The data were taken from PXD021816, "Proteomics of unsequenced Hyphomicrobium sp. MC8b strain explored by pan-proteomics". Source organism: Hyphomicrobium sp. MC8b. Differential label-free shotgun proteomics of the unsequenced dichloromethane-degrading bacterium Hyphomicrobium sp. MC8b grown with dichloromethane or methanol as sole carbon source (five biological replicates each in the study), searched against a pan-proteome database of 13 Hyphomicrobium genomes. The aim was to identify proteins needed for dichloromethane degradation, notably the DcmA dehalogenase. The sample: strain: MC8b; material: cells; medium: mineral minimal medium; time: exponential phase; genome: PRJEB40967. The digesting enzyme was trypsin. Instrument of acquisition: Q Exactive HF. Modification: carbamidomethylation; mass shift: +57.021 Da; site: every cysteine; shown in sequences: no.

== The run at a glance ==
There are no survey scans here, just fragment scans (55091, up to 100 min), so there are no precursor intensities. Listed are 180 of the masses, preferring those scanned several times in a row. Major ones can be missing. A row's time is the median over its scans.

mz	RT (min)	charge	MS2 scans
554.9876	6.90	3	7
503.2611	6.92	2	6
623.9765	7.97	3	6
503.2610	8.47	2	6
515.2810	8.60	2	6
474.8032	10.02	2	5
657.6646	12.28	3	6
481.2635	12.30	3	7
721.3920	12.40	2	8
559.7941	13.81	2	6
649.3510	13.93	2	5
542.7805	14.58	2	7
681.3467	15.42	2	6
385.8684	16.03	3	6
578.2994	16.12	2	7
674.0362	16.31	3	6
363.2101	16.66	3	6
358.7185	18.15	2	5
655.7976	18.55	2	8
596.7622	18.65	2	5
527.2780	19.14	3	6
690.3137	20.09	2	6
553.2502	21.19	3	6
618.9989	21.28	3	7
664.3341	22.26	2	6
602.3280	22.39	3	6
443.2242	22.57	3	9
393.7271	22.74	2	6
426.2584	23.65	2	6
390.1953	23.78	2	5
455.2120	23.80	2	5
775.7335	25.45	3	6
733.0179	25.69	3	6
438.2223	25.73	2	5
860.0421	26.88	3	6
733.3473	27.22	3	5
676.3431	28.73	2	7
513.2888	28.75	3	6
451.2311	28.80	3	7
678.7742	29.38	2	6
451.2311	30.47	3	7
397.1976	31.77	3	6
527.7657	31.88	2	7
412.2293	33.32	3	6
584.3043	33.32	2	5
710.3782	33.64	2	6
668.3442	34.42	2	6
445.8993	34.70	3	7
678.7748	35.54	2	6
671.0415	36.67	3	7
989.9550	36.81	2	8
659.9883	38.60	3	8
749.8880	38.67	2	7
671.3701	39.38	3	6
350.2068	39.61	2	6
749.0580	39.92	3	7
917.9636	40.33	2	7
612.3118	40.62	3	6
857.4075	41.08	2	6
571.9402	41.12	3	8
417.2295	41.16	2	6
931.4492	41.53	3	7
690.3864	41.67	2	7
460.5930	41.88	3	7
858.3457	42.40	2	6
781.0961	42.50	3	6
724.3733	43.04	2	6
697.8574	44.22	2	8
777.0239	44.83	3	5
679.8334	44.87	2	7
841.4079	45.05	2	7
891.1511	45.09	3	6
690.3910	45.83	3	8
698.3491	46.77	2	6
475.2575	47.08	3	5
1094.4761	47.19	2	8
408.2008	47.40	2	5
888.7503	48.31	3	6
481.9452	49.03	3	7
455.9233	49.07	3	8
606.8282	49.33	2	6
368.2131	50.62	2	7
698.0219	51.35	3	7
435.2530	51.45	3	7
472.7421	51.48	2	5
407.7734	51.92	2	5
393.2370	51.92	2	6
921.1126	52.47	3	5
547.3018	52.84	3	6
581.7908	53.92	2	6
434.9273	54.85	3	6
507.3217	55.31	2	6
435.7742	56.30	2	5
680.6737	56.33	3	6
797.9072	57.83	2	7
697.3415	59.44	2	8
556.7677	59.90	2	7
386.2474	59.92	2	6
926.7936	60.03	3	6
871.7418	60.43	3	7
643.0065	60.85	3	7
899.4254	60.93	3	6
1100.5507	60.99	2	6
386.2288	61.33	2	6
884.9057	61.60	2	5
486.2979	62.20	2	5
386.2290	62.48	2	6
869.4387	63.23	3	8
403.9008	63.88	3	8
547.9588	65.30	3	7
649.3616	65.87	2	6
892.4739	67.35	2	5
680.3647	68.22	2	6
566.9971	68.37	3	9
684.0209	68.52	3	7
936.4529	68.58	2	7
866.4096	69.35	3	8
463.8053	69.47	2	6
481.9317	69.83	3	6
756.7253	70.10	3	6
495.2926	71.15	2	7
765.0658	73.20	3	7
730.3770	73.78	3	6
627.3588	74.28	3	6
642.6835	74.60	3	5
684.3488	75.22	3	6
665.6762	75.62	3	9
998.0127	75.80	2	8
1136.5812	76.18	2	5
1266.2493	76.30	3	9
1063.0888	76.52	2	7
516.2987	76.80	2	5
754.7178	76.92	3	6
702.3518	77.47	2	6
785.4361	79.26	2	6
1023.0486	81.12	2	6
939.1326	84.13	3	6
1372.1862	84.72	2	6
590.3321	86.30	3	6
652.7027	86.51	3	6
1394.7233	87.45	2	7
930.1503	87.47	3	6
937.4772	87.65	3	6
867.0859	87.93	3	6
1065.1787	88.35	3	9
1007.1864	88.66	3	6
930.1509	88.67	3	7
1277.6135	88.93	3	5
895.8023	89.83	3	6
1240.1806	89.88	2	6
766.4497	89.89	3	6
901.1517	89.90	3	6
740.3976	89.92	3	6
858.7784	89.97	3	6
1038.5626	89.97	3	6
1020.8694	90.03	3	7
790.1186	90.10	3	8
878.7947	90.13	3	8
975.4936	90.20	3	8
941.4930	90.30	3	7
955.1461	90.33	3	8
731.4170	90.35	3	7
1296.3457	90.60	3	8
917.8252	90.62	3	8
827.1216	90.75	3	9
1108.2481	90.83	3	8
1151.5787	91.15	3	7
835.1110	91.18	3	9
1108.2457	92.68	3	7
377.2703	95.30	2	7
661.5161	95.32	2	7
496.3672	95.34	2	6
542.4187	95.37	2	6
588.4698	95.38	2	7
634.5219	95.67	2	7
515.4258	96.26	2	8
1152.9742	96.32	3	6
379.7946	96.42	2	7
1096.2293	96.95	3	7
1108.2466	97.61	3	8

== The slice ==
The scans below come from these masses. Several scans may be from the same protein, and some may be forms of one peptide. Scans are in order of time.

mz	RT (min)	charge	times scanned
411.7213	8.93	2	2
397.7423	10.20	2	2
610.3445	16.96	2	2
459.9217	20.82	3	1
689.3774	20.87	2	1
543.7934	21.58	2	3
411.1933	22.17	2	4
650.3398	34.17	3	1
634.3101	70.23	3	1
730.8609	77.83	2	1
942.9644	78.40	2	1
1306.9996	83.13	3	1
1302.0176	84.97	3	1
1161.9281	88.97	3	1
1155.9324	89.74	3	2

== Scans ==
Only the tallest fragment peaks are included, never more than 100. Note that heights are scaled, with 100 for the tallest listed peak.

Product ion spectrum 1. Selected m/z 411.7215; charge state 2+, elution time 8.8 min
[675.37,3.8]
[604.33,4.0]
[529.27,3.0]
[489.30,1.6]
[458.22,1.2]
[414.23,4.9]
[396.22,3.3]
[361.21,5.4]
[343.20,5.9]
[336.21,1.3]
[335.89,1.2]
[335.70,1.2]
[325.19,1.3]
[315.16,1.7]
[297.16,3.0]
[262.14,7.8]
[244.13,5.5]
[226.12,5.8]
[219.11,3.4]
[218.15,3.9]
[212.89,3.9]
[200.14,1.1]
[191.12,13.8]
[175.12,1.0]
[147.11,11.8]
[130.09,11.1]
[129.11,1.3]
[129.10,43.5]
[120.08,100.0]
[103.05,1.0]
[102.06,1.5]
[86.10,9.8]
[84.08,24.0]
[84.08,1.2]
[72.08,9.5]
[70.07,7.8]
Peptide call: FADKVDK (99%)
Source protein: DNA-directed RNA polymerase subunit beta (rpoB, N0BCF3, Hyphomicrobium denitrificans)
Fragment ions: 120.08 (Imm-F); 129.10 (y1-H2O+); 84.08 (Imm-K-NH3); 191.12 (a2+); 147.11 (y1+); 130.09 (y1-NH3+); 72.08 (Imm-V); 262.14 (y2+); 343.20 (y3-H2O+); 244.13 (y2-H2O+); 361.21 (y3+); 414.23 (internal ADKV); 604.33 (y5+); 675.37 (y6+); 219.11 (b2+); 315.16 (internal ADK); 489.30 (y4+); 458.22 (internal DKVD)

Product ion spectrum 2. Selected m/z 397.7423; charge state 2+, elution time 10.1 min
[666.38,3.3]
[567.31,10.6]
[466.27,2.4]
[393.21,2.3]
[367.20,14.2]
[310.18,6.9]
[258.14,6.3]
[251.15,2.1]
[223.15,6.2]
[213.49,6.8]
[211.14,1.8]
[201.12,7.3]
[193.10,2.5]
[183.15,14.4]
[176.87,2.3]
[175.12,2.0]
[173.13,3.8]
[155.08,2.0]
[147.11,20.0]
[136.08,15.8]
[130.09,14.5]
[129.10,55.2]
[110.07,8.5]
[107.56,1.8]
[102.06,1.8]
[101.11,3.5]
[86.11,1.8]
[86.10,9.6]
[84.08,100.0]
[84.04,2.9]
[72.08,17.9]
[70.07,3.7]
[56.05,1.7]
Peptide call: KVTVGYK (99%)
Source protein: DNA-directed RNA polymerase subunit beta (rpoB, N0BCF3, Hyphomicrobium denitrificans)
Fragment ions: 84.08 (Imm-K-NH3); 129.10 (y1-H2O+); 147.11 (y1+); 72.08 (Imm-V); 136.08 (Imm-Y); 130.09 (y1-NH3+); 367.20 (y3+); 567.31 (y5+); 310.18 (y2+); 258.14 (internal TVG); 101.11 (a1+); 666.38 (y6+); 466.27 (y4+); 211.14 (b2-NH3+)

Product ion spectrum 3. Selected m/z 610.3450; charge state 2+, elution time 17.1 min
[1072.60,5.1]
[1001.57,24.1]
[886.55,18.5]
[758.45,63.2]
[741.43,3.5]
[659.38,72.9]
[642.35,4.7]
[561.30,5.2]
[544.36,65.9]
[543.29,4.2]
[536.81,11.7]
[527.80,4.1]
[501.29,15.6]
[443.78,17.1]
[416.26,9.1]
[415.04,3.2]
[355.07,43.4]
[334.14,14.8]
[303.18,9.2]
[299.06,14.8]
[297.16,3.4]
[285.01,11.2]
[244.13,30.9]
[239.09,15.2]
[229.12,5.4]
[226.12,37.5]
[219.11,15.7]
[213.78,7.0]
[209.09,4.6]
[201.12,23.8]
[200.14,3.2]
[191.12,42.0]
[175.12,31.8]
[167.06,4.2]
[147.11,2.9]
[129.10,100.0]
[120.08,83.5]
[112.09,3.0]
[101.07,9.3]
Relative to scan 1, the neutral mass is about 397.25 Da heavier. Recurring here: that scan's b2+. Moved by the same mass: that scan's y1+ to 544.36 (y4+ here), y2+ to 659.38 (y5+ here), y3+ to 758.45 (y6+ here), y4+ to 886.55 (y7+ here), y5+ to 1001.57 (y8+ here).
Peptide call: FADKVDKLQR (99%)
Source protein: DNA-directed RNA polymerase subunit beta (rpoB, N0BCF3, Hyphomicrobium denitrificans)
Fragment ions: 120.08 (Imm-F); 659.38 (y5+); 544.36 (y4+); 758.45 (y6+); 191.12 (a2+); 175.12 (y1+); 244.13 (internal DK); 1001.57 (y8+); 886.55 (y7+); 443.78 (y7++); 219.11 (b2+); 501.29 (y8++); 334.14 (b3+); 536.81 (y9++); 101.07 (Imm-Q); 303.18 (y2+); 416.26 (y3+); 561.30 (b5+); 1072.60 (y9+); 642.35 (y5-NH3+); 543.29 (b5-H2O+); 527.80 (y9-H2O++); 741.43 (y6-NH3+); 112.09 (Imm-R-NH3)

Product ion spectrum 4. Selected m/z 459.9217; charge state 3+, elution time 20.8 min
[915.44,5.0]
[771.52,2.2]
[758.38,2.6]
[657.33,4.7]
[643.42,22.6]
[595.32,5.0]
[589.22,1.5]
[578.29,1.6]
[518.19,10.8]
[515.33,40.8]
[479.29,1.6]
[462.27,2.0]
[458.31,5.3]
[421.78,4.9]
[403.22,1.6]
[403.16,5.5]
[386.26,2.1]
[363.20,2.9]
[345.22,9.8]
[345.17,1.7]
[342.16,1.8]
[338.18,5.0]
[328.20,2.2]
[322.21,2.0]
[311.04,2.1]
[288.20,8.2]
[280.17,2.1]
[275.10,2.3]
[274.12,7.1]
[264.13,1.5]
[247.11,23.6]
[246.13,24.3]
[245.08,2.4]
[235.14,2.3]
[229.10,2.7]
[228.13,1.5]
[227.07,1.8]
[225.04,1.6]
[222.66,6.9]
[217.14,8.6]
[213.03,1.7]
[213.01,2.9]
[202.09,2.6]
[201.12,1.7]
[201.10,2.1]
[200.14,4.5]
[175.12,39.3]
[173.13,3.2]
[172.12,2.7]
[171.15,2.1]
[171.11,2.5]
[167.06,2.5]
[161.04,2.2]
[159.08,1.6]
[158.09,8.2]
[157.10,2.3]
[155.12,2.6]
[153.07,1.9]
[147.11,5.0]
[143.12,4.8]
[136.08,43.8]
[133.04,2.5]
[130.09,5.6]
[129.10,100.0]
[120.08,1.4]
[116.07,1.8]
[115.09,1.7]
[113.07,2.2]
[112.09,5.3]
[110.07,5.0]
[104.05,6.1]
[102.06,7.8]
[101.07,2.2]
Peptide call: QYEDAKKGLGLR (99%)
Source protein: DNA-directed RNA polymerase subunit beta (rpoB, N0BCF3, Hyphomicrobium denitrificans)
Fragment ions: 136.08 (Imm-Y); 515.33 (y5+); 175.12 (y1+); 643.42 (y6+); 518.19 (b4-H2O+); 345.22 (y3+); 158.09 (y1-NH3+); 288.20 (y2+); 102.06 (Imm-E); 274.12 (b2-H2O+); 403.16 (b3-H2O+); 458.31 (y4+); 112.09 (Imm-R-NH3); 421.78 (y8++); 143.12 (internal GL-CO); 200.14 (internal AK); 171.11 (internal GL); 245.08 (internal ED); 275.10 (b2-NH3+); 328.20 (y3-NH3+); 771.52 (y7+); 101.07 (a1+); 386.26 (y7++); 322.21 (y6++); 227.07 (internal ED-H2O); 479.29 (y9++); 589.22 (b5-H2O+); 264.13 (a2+); 228.13 (internal GLG)

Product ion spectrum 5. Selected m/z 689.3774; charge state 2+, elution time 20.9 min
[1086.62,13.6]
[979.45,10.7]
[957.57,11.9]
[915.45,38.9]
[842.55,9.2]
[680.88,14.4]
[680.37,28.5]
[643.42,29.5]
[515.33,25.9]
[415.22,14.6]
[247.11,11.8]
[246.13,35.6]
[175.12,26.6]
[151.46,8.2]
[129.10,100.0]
Same neutral mass as scan 4, at another charge and at about the same time. Recurring here: scan 4's y1+, y5+ and y6+.
Peptide call: QYEDAKKGLGLR (99%)
Source protein: DNA-directed RNA polymerase subunit beta (rpoB, N0BCF3, Hyphomicrobium denitrificans)
Fragment ions: 643.42 (y6+); 680.37 (parent-H2O++); 175.12 (y1+); 515.33 (y5+); 680.88 (parent-NH3++); 1086.62 (y10+); 957.57 (y9+); 842.55 (y8+)

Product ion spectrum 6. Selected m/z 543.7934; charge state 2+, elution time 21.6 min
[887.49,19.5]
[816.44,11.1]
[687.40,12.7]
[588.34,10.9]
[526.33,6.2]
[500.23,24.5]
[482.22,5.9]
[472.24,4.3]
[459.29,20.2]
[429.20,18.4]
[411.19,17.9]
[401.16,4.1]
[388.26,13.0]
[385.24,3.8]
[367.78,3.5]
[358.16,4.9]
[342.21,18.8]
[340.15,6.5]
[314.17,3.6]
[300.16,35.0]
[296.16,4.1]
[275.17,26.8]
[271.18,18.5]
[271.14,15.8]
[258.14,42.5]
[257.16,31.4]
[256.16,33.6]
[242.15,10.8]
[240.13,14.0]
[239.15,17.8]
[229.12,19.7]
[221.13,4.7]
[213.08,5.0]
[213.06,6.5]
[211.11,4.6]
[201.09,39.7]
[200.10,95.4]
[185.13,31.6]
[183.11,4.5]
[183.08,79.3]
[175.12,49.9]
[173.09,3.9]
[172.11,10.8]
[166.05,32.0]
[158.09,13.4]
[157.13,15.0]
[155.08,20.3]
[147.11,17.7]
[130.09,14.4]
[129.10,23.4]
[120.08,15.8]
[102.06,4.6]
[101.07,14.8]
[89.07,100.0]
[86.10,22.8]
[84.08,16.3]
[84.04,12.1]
Peptide call: AQAEVEAIQK (99%)
Source protein: DNA-directed RNA polymerase subunit beta (rpoB, N0BCF3, Hyphomicrobium denitrificans)
Fragment ions: 200.10 (b2+); 183.08 (b2-NH3+); 258.14 (y2-NH3+); 300.16 (internal AEV); 257.16 (y2-H2O+); 275.17 (y2+); 129.10 (y1-H2O+); 86.10 (Imm-L/I); 459.29 (y4+); 429.20 (internal AEVE); 147.11 (y1+); 84.08 (Imm-K-NH3); 271.14 (b3+); 101.07 (Imm-Q); 130.09 (y1-NH3+); 388.26 (y3+); 687.40 (y6+); 84.04 (Imm-E-H2O); 816.44 (y7+); 588.34 (y5+); 172.11 (a2+); 340.15 (internal EVE-H2O); 482.22 (b5-NH3+); 358.16 (internal EVE); 102.06 (Imm-E); 296.16 (internal EAI-H2O); 314.17 (internal EAI)

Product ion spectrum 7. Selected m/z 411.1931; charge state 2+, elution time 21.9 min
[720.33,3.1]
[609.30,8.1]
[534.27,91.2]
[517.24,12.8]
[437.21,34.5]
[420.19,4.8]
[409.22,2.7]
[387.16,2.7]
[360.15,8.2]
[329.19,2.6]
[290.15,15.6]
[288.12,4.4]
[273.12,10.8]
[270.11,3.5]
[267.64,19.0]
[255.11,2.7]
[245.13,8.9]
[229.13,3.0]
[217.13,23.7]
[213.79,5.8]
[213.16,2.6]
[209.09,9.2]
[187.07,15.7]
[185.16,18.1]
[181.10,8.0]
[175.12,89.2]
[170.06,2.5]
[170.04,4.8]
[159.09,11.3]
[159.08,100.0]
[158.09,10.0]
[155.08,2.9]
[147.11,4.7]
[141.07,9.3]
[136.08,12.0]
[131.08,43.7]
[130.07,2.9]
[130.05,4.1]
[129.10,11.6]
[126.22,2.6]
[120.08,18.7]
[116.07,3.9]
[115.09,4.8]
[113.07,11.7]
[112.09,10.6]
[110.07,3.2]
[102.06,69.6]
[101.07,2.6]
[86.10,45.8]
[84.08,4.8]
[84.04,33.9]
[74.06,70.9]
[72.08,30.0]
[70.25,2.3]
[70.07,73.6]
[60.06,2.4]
Peptide call: TGEPFDR (99%)
Source protein: DNA-directed RNA polymerase subunit beta (rpoB, N0BCF3, Hyphomicrobium denitrificans)
Fragment ions: 159.08 (b2+); 534.27 (y4+); 175.12 (y1+); 70.07 (Imm-P); 74.06 (a1+); 102.06 (Imm-E); 131.08 (a2+); 437.21 (y3+); 84.04 (Imm-E-H2O); 217.13 (internal PF-CO); 267.64 (y4++); 120.08 (Imm-F); 187.07 (internal GE); 290.15 (y2+); 517.24 (y4-NH3+); 273.12 (y2-NH3+); 112.09 (Imm-R-NH3); 158.09 (y1-NH3+); 141.07 (b2-H2O+); 245.13 (internal PF); 360.15 (internal PFD); 420.19 (y3-NH3+); 288.12 (b3+); 270.11 (b3-H2O+); 720.33 (y6+)

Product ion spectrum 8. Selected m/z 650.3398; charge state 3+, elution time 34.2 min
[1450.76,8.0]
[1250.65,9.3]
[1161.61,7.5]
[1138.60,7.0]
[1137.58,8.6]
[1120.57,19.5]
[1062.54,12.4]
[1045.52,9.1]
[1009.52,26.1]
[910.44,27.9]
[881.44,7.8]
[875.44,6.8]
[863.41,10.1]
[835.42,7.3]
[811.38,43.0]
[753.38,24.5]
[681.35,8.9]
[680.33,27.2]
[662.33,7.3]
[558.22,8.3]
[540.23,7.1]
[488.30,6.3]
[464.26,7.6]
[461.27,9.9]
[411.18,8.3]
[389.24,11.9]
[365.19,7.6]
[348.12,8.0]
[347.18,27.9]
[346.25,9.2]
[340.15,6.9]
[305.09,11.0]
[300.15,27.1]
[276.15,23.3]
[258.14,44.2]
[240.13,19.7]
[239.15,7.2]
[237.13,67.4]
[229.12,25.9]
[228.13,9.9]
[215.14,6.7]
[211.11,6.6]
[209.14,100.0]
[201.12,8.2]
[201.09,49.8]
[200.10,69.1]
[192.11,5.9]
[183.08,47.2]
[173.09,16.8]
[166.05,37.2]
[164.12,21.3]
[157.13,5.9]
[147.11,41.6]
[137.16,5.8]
Compared with scan 6, the neutral mass is about 862.43 Da heavier. Shared peaks include that scan's b2+ and y1+. Shifted by that mass: scan 6's y2+ to 1137.58 (y9+ here), y3+ to 1250.65 (y10+ here), y5+ to 1450.76 (y12+ here).
Peptide call: AQAEVEAIQKQYEDAKK (99%)
Source protein: DNA-directed RNA polymerase subunit beta (rpoB, N0BCF3, Hyphomicrobium denitrificans)
Fragment ions: 200.10 (b2+); 183.08 (b2-NH3+); 147.11 (y1+); 300.15 (internal AEV); 1009.52 (y8+); 753.38 (y6+); 1120.57 (y9-NH3+); 863.41 (y7-H2O+); 461.27 (y4+); 1250.65 (y10+); 346.25 (y3+); 1137.58 (y9+); 1450.76 (y12+); 881.44 (y7+); 875.44 (y15++)
Further peaks fit a co-eluting peptide: HVQVSEMVIEK (2+), giving 237.13 (b2+); 276.15 (y2+); 389.24 (y3+); 464.26 (b4+); 488.30 (y4+); 680.33 (b6+); 811.38 (b7+); 910.44 (b8+); 1062.54 (y9+); 1161.61 (y10+)

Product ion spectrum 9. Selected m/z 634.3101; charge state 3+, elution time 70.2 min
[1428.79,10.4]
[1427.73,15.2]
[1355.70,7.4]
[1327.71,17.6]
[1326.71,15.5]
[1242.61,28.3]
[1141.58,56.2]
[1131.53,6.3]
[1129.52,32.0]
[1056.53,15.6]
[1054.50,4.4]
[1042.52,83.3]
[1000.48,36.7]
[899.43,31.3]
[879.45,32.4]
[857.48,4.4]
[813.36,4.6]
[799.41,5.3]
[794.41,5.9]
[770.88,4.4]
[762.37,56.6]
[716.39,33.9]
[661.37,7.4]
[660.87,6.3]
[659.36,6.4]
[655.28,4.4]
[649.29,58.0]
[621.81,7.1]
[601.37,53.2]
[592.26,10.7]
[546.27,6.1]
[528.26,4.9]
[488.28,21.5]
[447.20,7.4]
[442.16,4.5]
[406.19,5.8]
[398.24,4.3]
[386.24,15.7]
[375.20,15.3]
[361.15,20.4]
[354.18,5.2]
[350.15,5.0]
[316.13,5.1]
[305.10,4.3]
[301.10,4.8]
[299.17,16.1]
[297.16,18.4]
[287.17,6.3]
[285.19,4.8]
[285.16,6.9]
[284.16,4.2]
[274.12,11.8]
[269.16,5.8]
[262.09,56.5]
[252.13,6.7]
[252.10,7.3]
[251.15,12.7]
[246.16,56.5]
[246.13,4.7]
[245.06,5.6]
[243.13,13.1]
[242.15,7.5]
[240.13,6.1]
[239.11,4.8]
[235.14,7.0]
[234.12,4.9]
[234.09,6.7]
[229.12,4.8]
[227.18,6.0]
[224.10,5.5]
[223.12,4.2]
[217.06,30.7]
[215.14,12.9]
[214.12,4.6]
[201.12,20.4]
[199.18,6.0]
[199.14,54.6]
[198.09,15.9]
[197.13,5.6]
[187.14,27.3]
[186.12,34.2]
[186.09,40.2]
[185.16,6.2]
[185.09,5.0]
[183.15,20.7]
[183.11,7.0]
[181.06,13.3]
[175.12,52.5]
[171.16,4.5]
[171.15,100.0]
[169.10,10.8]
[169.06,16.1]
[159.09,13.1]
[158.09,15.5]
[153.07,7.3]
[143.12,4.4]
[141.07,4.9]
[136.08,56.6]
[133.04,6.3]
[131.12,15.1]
Peptide call: M[Oxidation]NVGQILETHLGWACR (99%)
Source protein: DNA-directed RNA polymerase subunit beta (rpoB, N0BCF3, Hyphomicrobium denitrificans)
Fragment ions: 649.29 (y5+); 762.37 (y6+); 262.09 (b2+); 175.12 (y1+); 1000.48 (y8+); 1129.52 (y9+); 899.43 (y7+); 1242.61 (y10+); 361.15 (b3+); 297.16 (b3-CH4SO+); 299.17 (internal GQI); 198.09 (b2-CH4SO+); 158.09 (y1-NH3+); 159.09 (Imm-W); 592.26 (y4+); 1355.70 (y11+); 621.81 (y10++); 285.16 (internal VGQ); 234.09 (a2+); 133.04 (Imm-C(cam)); 406.19 (y3+); 245.06 (b2-NH3+); 354.18 (b4-CH4SO+); 770.88 (y13++); 398.24 (internal VGQI)

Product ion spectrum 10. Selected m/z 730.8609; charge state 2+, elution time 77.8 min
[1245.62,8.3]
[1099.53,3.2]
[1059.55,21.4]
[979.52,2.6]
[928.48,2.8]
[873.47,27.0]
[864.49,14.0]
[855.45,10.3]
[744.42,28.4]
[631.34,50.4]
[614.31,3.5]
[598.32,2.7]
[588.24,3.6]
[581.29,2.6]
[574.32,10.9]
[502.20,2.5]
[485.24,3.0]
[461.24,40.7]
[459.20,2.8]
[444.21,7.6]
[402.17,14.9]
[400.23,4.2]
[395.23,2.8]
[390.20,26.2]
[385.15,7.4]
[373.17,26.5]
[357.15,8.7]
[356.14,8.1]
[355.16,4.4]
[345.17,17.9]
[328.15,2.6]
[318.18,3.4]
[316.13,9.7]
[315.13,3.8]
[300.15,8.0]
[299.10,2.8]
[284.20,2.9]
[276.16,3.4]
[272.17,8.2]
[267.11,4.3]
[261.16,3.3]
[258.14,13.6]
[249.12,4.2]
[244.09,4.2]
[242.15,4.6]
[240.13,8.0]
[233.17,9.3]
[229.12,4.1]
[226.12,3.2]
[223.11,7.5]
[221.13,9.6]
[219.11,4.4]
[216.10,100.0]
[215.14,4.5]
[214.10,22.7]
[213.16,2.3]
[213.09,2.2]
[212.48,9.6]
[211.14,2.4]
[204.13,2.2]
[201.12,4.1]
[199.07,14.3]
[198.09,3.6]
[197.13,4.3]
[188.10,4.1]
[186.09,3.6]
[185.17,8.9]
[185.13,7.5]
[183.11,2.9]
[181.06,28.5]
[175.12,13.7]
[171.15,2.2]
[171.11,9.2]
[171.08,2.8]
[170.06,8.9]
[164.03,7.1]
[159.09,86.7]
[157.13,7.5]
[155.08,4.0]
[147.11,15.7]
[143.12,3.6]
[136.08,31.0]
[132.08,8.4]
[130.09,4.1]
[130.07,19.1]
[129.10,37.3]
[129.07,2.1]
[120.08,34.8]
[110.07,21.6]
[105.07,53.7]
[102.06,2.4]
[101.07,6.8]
Peptide call: SQWWEIGLANEK (99%)
Source protein: DNA-directed RNA polymerase subunit beta (rpoB, N0BCF3, Hyphomicrobium denitrificans)
Fragment ions: 216.10 (b2+); 159.09 (Imm-W); 631.34 (y6+); 461.24 (y4+); 129.10 (y1-H2O+); 744.42 (y7+); 873.47 (y8+); 373.17 (y3-NH3+); 390.20 (y3+); 1059.55 (y9+); 147.11 (y1+); 402.17 (b3+); 199.07 (b2-NH3+); 258.14 (y2-H2O+); 574.32 (y5+); 855.45 (y8-H2O+); 316.13 (internal WE); 171.11 (internal IG); 1245.62 (y10+); 300.15 (internal EIG); 444.21 (y4-NH3+); 157.13 (internal LA-CO); 185.13 (internal LA); 385.15 (b3-NH3+); 101.07 (Imm-Q); 242.15 (internal GLA); 244.09 (internal NE); 188.10 (a2+); 130.09 (y1-NH3+); 315.13 (internal ANE); 198.09 (b2-H2O+); 143.12 (internal IG-CO); 186.09 (internal AN); 614.31 (y6-NH3+); 276.16 (y2+); 284.20 (internal IGL); 502.20 (internal WWE); 102.06 (Imm-E)

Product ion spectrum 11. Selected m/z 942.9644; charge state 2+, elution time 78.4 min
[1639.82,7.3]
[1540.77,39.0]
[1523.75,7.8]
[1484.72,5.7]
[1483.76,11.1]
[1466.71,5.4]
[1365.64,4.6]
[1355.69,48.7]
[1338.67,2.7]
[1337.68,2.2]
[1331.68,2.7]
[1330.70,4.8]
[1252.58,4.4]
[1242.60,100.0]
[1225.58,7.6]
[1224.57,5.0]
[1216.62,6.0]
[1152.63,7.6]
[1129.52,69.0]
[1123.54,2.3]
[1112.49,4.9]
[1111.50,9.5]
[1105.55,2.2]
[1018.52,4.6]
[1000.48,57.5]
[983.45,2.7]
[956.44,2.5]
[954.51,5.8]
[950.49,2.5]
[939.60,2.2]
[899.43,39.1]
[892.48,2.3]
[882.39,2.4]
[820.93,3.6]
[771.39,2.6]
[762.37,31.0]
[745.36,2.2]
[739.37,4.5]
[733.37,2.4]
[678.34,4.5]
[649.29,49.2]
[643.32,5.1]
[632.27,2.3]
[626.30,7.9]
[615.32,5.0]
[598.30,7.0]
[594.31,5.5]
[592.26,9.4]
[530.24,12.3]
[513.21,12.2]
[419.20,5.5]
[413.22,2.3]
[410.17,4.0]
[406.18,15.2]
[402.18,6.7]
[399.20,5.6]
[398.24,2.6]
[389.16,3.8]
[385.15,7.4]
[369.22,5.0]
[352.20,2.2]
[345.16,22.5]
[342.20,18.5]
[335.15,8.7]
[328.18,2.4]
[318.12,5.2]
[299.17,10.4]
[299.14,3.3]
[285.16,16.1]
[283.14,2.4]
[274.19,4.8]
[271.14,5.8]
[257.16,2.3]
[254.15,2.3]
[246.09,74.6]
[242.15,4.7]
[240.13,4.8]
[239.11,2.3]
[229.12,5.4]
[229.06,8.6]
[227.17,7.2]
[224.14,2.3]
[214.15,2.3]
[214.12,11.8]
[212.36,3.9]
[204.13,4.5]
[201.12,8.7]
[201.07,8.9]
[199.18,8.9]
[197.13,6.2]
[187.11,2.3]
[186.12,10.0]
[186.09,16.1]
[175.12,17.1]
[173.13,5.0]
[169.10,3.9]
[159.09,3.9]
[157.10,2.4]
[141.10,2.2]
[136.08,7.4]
Against scan 9, this peptide measures about 15.99 Da lighter. Recurring here: scan 9's y4+, y5+, y6+, y7+, y8+, y9+, y10+ and y11+. Moved by the same mass: scan 9's b2+ to 246.09, b3+ to 345.16.
Peptide call: MNVGQILETHLGWACR (99%)
Source protein: DNA-directed RNA polymerase subunit beta (rpoB, N0BCF3, Hyphomicrobium denitrificans)
Fragment ions: 1242.60 (y10+); 246.09 (b2+); 1129.52 (y9+); 1000.48 (y8+); 649.29 (y5+); 1355.69 (y11+); 899.43 (y7+); 1540.77 (y13+); 762.37 (y6+); 345.16 (b3+); 175.12 (y1+); 186.09 (internal GQ); 285.16 (internal VGQ); 406.18 (y3+); 530.24 (b5+); 513.21 (b5-NH3+); 214.12 (internal NV); 299.17 (internal GQI); 186.12 (internal NV-CO); 1111.50 (y9-H2O+); 592.26 (y4+); 199.18 (internal IL-CO); 335.15 (y2+); 229.06 (b2-NH3+); 626.30 (b6-NH3+); 1523.75 (y13-NH3+); 1225.58 (y10-NH3+); 385.15 (b4-NH3+); 1639.82 (y14+); 227.17 (internal IL); 402.18 (b4+); 271.14 (internal NVG); 399.20 (internal NVGQ); 1466.71 (y12-NH3+); 318.12 (y2-NH3+); 643.32 (b6+); 615.32 (a6+); 1112.49 (y9-NH3+); 242.15 (internal QI); 678.34 (y11++); 159.09 (Imm-W); 389.16 (y3-NH3+); 983.45 (y8-NH3+); 1338.67 (y11-H2O+ 13C); 398.24 (internal VGQI); 882.39 (y7-NH3+); 157.10 (internal VG); 733.37 (y12-H2O++); 214.15 (internal QI-CO); 239.11 (internal TH); 1337.68 (y11-H2O+); 352.20 (internal THL); 1105.55 (b10-H2O+)

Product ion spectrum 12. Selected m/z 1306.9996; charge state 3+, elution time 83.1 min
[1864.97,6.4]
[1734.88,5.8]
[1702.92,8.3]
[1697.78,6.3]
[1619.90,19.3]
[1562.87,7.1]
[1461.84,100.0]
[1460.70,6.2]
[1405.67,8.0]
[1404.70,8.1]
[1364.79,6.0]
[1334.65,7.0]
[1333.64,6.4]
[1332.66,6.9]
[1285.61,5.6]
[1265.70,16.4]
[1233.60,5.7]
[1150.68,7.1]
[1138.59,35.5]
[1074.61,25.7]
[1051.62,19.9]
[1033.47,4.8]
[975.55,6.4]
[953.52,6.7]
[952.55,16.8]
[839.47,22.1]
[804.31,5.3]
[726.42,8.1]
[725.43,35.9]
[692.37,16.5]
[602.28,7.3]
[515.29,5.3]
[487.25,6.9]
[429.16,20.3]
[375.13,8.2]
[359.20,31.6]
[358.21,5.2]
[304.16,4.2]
Peptide call: HGNKGVVSM[Oxidation]IVPSEDMPFLEDGTPVDVVLNPLGVPSR selected as M+1 (85%)
Source protein: DNA-directed RNA polymerase subunit beta (rpoB, N0BCF3, Hyphomicrobium denitrificans)
Fragment ions: 1461.84 (y14+); 725.43 (y7+); 1138.59 (b11+); 359.20 (y3+); 839.47 (y8+); 429.16 (internal PSED); 1051.62 (y10+); 1619.90 (y16+); 952.55 (y9+); 692.37 (b7+); 1265.70 (y12+); 1150.68 (y11+); 1562.87 (y15+); 487.25 (internal PFLE); 1333.64 (y25-NH3++); 1697.78 (b16+); 1364.79 (y13+); 515.29 (y5+); 358.21 (internal PFL)

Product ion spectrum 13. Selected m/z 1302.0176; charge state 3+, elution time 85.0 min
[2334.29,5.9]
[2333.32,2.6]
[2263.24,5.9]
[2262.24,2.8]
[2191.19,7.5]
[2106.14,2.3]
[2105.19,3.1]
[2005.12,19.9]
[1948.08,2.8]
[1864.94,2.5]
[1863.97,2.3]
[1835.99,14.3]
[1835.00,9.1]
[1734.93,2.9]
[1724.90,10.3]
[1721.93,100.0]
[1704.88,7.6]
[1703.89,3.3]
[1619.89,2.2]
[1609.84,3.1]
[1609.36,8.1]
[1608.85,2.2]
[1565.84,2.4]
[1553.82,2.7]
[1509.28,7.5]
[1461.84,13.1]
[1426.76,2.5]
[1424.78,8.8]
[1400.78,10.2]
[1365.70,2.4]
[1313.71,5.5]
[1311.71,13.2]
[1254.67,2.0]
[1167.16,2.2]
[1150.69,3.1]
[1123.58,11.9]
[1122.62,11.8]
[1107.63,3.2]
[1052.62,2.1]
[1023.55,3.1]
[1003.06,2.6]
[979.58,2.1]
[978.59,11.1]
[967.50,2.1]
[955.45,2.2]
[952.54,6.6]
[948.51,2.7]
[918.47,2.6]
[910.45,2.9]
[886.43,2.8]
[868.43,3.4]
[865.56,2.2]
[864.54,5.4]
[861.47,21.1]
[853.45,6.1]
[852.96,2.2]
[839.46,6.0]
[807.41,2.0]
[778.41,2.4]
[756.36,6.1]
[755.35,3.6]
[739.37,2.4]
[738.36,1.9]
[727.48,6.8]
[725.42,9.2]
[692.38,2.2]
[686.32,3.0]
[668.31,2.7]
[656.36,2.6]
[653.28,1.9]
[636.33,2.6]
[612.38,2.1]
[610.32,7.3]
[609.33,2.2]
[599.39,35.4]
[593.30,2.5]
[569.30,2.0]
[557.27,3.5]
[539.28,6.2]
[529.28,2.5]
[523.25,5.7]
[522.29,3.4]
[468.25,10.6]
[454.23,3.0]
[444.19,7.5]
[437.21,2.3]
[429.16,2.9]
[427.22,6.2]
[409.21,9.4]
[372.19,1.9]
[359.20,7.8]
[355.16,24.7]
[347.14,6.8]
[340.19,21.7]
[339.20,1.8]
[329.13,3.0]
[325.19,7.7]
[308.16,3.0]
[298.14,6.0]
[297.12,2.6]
Peptide call: HGNKGVVSMIVPSEDMPFLEDGTPVDVVLNPLGVPSR selected as M+2 (90%)
Source protein: DNA-directed RNA polymerase subunit beta (rpoB, N0BCF3, Hyphomicrobium denitrificans)
Fragment ions: 1461.84 (y14+); 1122.62 (b11+); 1724.90 (y33-NH3++); 725.42 (y7+); 359.20 (y3+); 1704.88 (y32++); 610.32 (b12++); 952.54 (y9+); 839.46 (y8+); 1150.69 (y11+); 1023.55 (b10+); 910.45 (b9+); 1734.93 (y17+); 593.30 (b6+); 1863.97 (y18+); 2106.14 (y20-H2O+); 1619.89 (y16+); 692.38 (b7+)

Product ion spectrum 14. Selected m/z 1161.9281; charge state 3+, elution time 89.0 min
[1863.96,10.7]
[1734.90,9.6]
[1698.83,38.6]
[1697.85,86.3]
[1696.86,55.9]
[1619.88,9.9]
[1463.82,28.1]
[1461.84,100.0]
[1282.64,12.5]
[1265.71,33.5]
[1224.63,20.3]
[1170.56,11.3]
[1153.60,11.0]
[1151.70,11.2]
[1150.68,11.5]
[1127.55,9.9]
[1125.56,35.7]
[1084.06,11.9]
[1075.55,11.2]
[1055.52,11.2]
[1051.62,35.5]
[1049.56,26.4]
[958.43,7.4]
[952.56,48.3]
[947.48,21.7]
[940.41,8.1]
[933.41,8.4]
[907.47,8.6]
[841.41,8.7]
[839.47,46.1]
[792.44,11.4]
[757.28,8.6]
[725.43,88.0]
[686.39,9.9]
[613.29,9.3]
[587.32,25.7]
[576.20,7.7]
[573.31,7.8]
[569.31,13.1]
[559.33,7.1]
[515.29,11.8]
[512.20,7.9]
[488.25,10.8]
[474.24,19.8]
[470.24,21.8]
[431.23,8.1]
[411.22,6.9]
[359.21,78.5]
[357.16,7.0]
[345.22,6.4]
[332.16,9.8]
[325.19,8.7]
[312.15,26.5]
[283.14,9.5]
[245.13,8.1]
Peptide call: GVVSMIVPSEDM[Oxidation]PFLEDGTPVDVVLNPLGVPSR selected as M+2 (75%); GVVSMIVP[Oxidation]SEDMPFLEDGTPVDVVLNPLGVPSR selected as M+2 (5%); GVVSMIVPSEDMP[Oxidation]FLEDGTPVDVVLNPLGVPSR selected as M+2 (5%)
Source protein: DNA-directed RNA polymerase subunit beta (rpoB, N0BCF3, Hyphomicrobium denitrificans)
Fragment ions for the first candidate: 1461.84 (y14+); 725.43 (y7+); 359.21 (y3+); 952.56 (y9+); 839.47 (y8+); 1051.62 (y10+); 1265.71 (y12+); 312.15 (internal PVD); 587.32 (b6+); 474.24 (b5+); 569.31 (b6-H2O+); 515.29 (y5+); 1150.68 (y11+); 1863.96 (y18+); 686.39 (b7+); 1619.88 (y16+); 332.16 (internal SMI); 325.19 (b4-H2O+); 431.23 (internal VSMI); 245.13 (y2-NH3+); 576.20 (internal PSEDM[Oxidation]); 411.22 (internal PVDV)

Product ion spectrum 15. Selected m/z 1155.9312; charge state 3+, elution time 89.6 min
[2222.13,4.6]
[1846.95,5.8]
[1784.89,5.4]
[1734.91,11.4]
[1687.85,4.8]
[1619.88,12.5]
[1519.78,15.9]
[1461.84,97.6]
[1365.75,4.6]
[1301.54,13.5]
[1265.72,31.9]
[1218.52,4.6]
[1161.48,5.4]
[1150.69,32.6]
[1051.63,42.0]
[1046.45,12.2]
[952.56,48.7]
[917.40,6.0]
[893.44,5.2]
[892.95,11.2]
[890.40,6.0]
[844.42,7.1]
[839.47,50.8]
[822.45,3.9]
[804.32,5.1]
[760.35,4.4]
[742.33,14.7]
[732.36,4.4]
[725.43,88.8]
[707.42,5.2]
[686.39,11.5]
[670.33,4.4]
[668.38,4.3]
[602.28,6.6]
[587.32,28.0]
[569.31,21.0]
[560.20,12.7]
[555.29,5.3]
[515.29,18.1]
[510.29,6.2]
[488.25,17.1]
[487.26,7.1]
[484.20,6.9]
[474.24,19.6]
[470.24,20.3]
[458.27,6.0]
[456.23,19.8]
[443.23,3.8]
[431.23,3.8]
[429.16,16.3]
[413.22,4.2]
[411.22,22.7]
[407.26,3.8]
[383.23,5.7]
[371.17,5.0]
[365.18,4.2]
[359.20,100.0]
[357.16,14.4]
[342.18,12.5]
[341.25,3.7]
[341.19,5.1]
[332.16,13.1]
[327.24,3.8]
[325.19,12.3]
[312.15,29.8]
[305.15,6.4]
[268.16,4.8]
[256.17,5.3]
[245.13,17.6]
Peptide call: GVVSMIVPSEDMPFLEDGTPVDVVLNPLGVPSR (99%)
Source protein: DNA-directed RNA polymerase subunit beta (rpoB, N0BCF3, Hyphomicrobium denitrificans)
Fragment ions: 359.20 (y3+); 1461.84 (y14+); 725.43 (y7+); 839.47 (y8+); 952.56 (y9+); 1051.63 (y10+); 1150.69 (y11+); 1265.72 (y12+); 312.15 (internal PVD); 587.32 (b6+); 569.31 (b6-H2O+); 456.23 (b5-H2O+); 474.24 (b5+); 515.29 (y5+); 245.13 (y2-NH3+); 429.16 (internal PSED); 332.16 (internal SMI); 560.20 (internal PSEDM); 342.18 (y3-NH3+); 325.19 (b4-H2O+); 686.39 (b7+); 487.26 (internal PFLE); 602.28 (internal PFLED); 458.27 (y4+); 1846.95 (y18-NH3+); 256.17 (b3+); 707.42 (y7-H2O+); 341.19 (y3-H2O+); 268.16 (internal PLG); 668.38 (b7-H2O+); 822.45 (y8-NH3+); 431.23 (internal VSMI)

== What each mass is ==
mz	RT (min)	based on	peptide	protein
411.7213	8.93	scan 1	FADKVDK	rpoB
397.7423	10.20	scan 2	KVTVGYK	rpoB
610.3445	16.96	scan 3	FADKVDKLQR	rpoB
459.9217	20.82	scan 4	QYEDAKKGLGLR	rpoB
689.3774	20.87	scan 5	QYEDAKKGLGLR	rpoB
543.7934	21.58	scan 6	AQAEVEAIQK	rpoB
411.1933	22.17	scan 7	TGEPFDR	rpoB
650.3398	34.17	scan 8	AQAEVEAIQKQYEDAKK	rpoB
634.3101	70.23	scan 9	M[Oxidation]NVGQILETHLGWACR	rpoB
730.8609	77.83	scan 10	SQWWEIGLANEK	rpoB
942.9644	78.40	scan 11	MNVGQILETHLGWACR	rpoB
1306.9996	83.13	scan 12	HGNKGVVSM[Oxidation]IVPSEDMPFLEDGTPVDVVLNPLGVPSR selected as M+1	rpoB
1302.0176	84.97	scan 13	HGNKGVVSMIVPSEDMPFLEDGTPVDVVLNPLGVPSR selected as M+2	rpoB
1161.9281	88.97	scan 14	GVVSMIVPSEDM[Oxidation]PFLEDGTPVDVVLNPLGVPSR selected as M+2 (site uncertain)	rpoB
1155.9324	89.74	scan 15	GVVSMIVPSEDMPFLEDGTPVDVVLNPLGVPSR	rpoB

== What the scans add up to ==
- Scans 1, 2, 3, 4, 5, 6, 7, 8, 9, 10, 11, 12, 13, 14 and 15: 11 peptides of DNA-directed RNA polymerase subunit beta (rpoB, N0BCF3, Hyphomicrobium denitrificans). These scans cover residues 1016-1059, 1091-1143 and 1234-1247 of its 1383 residues.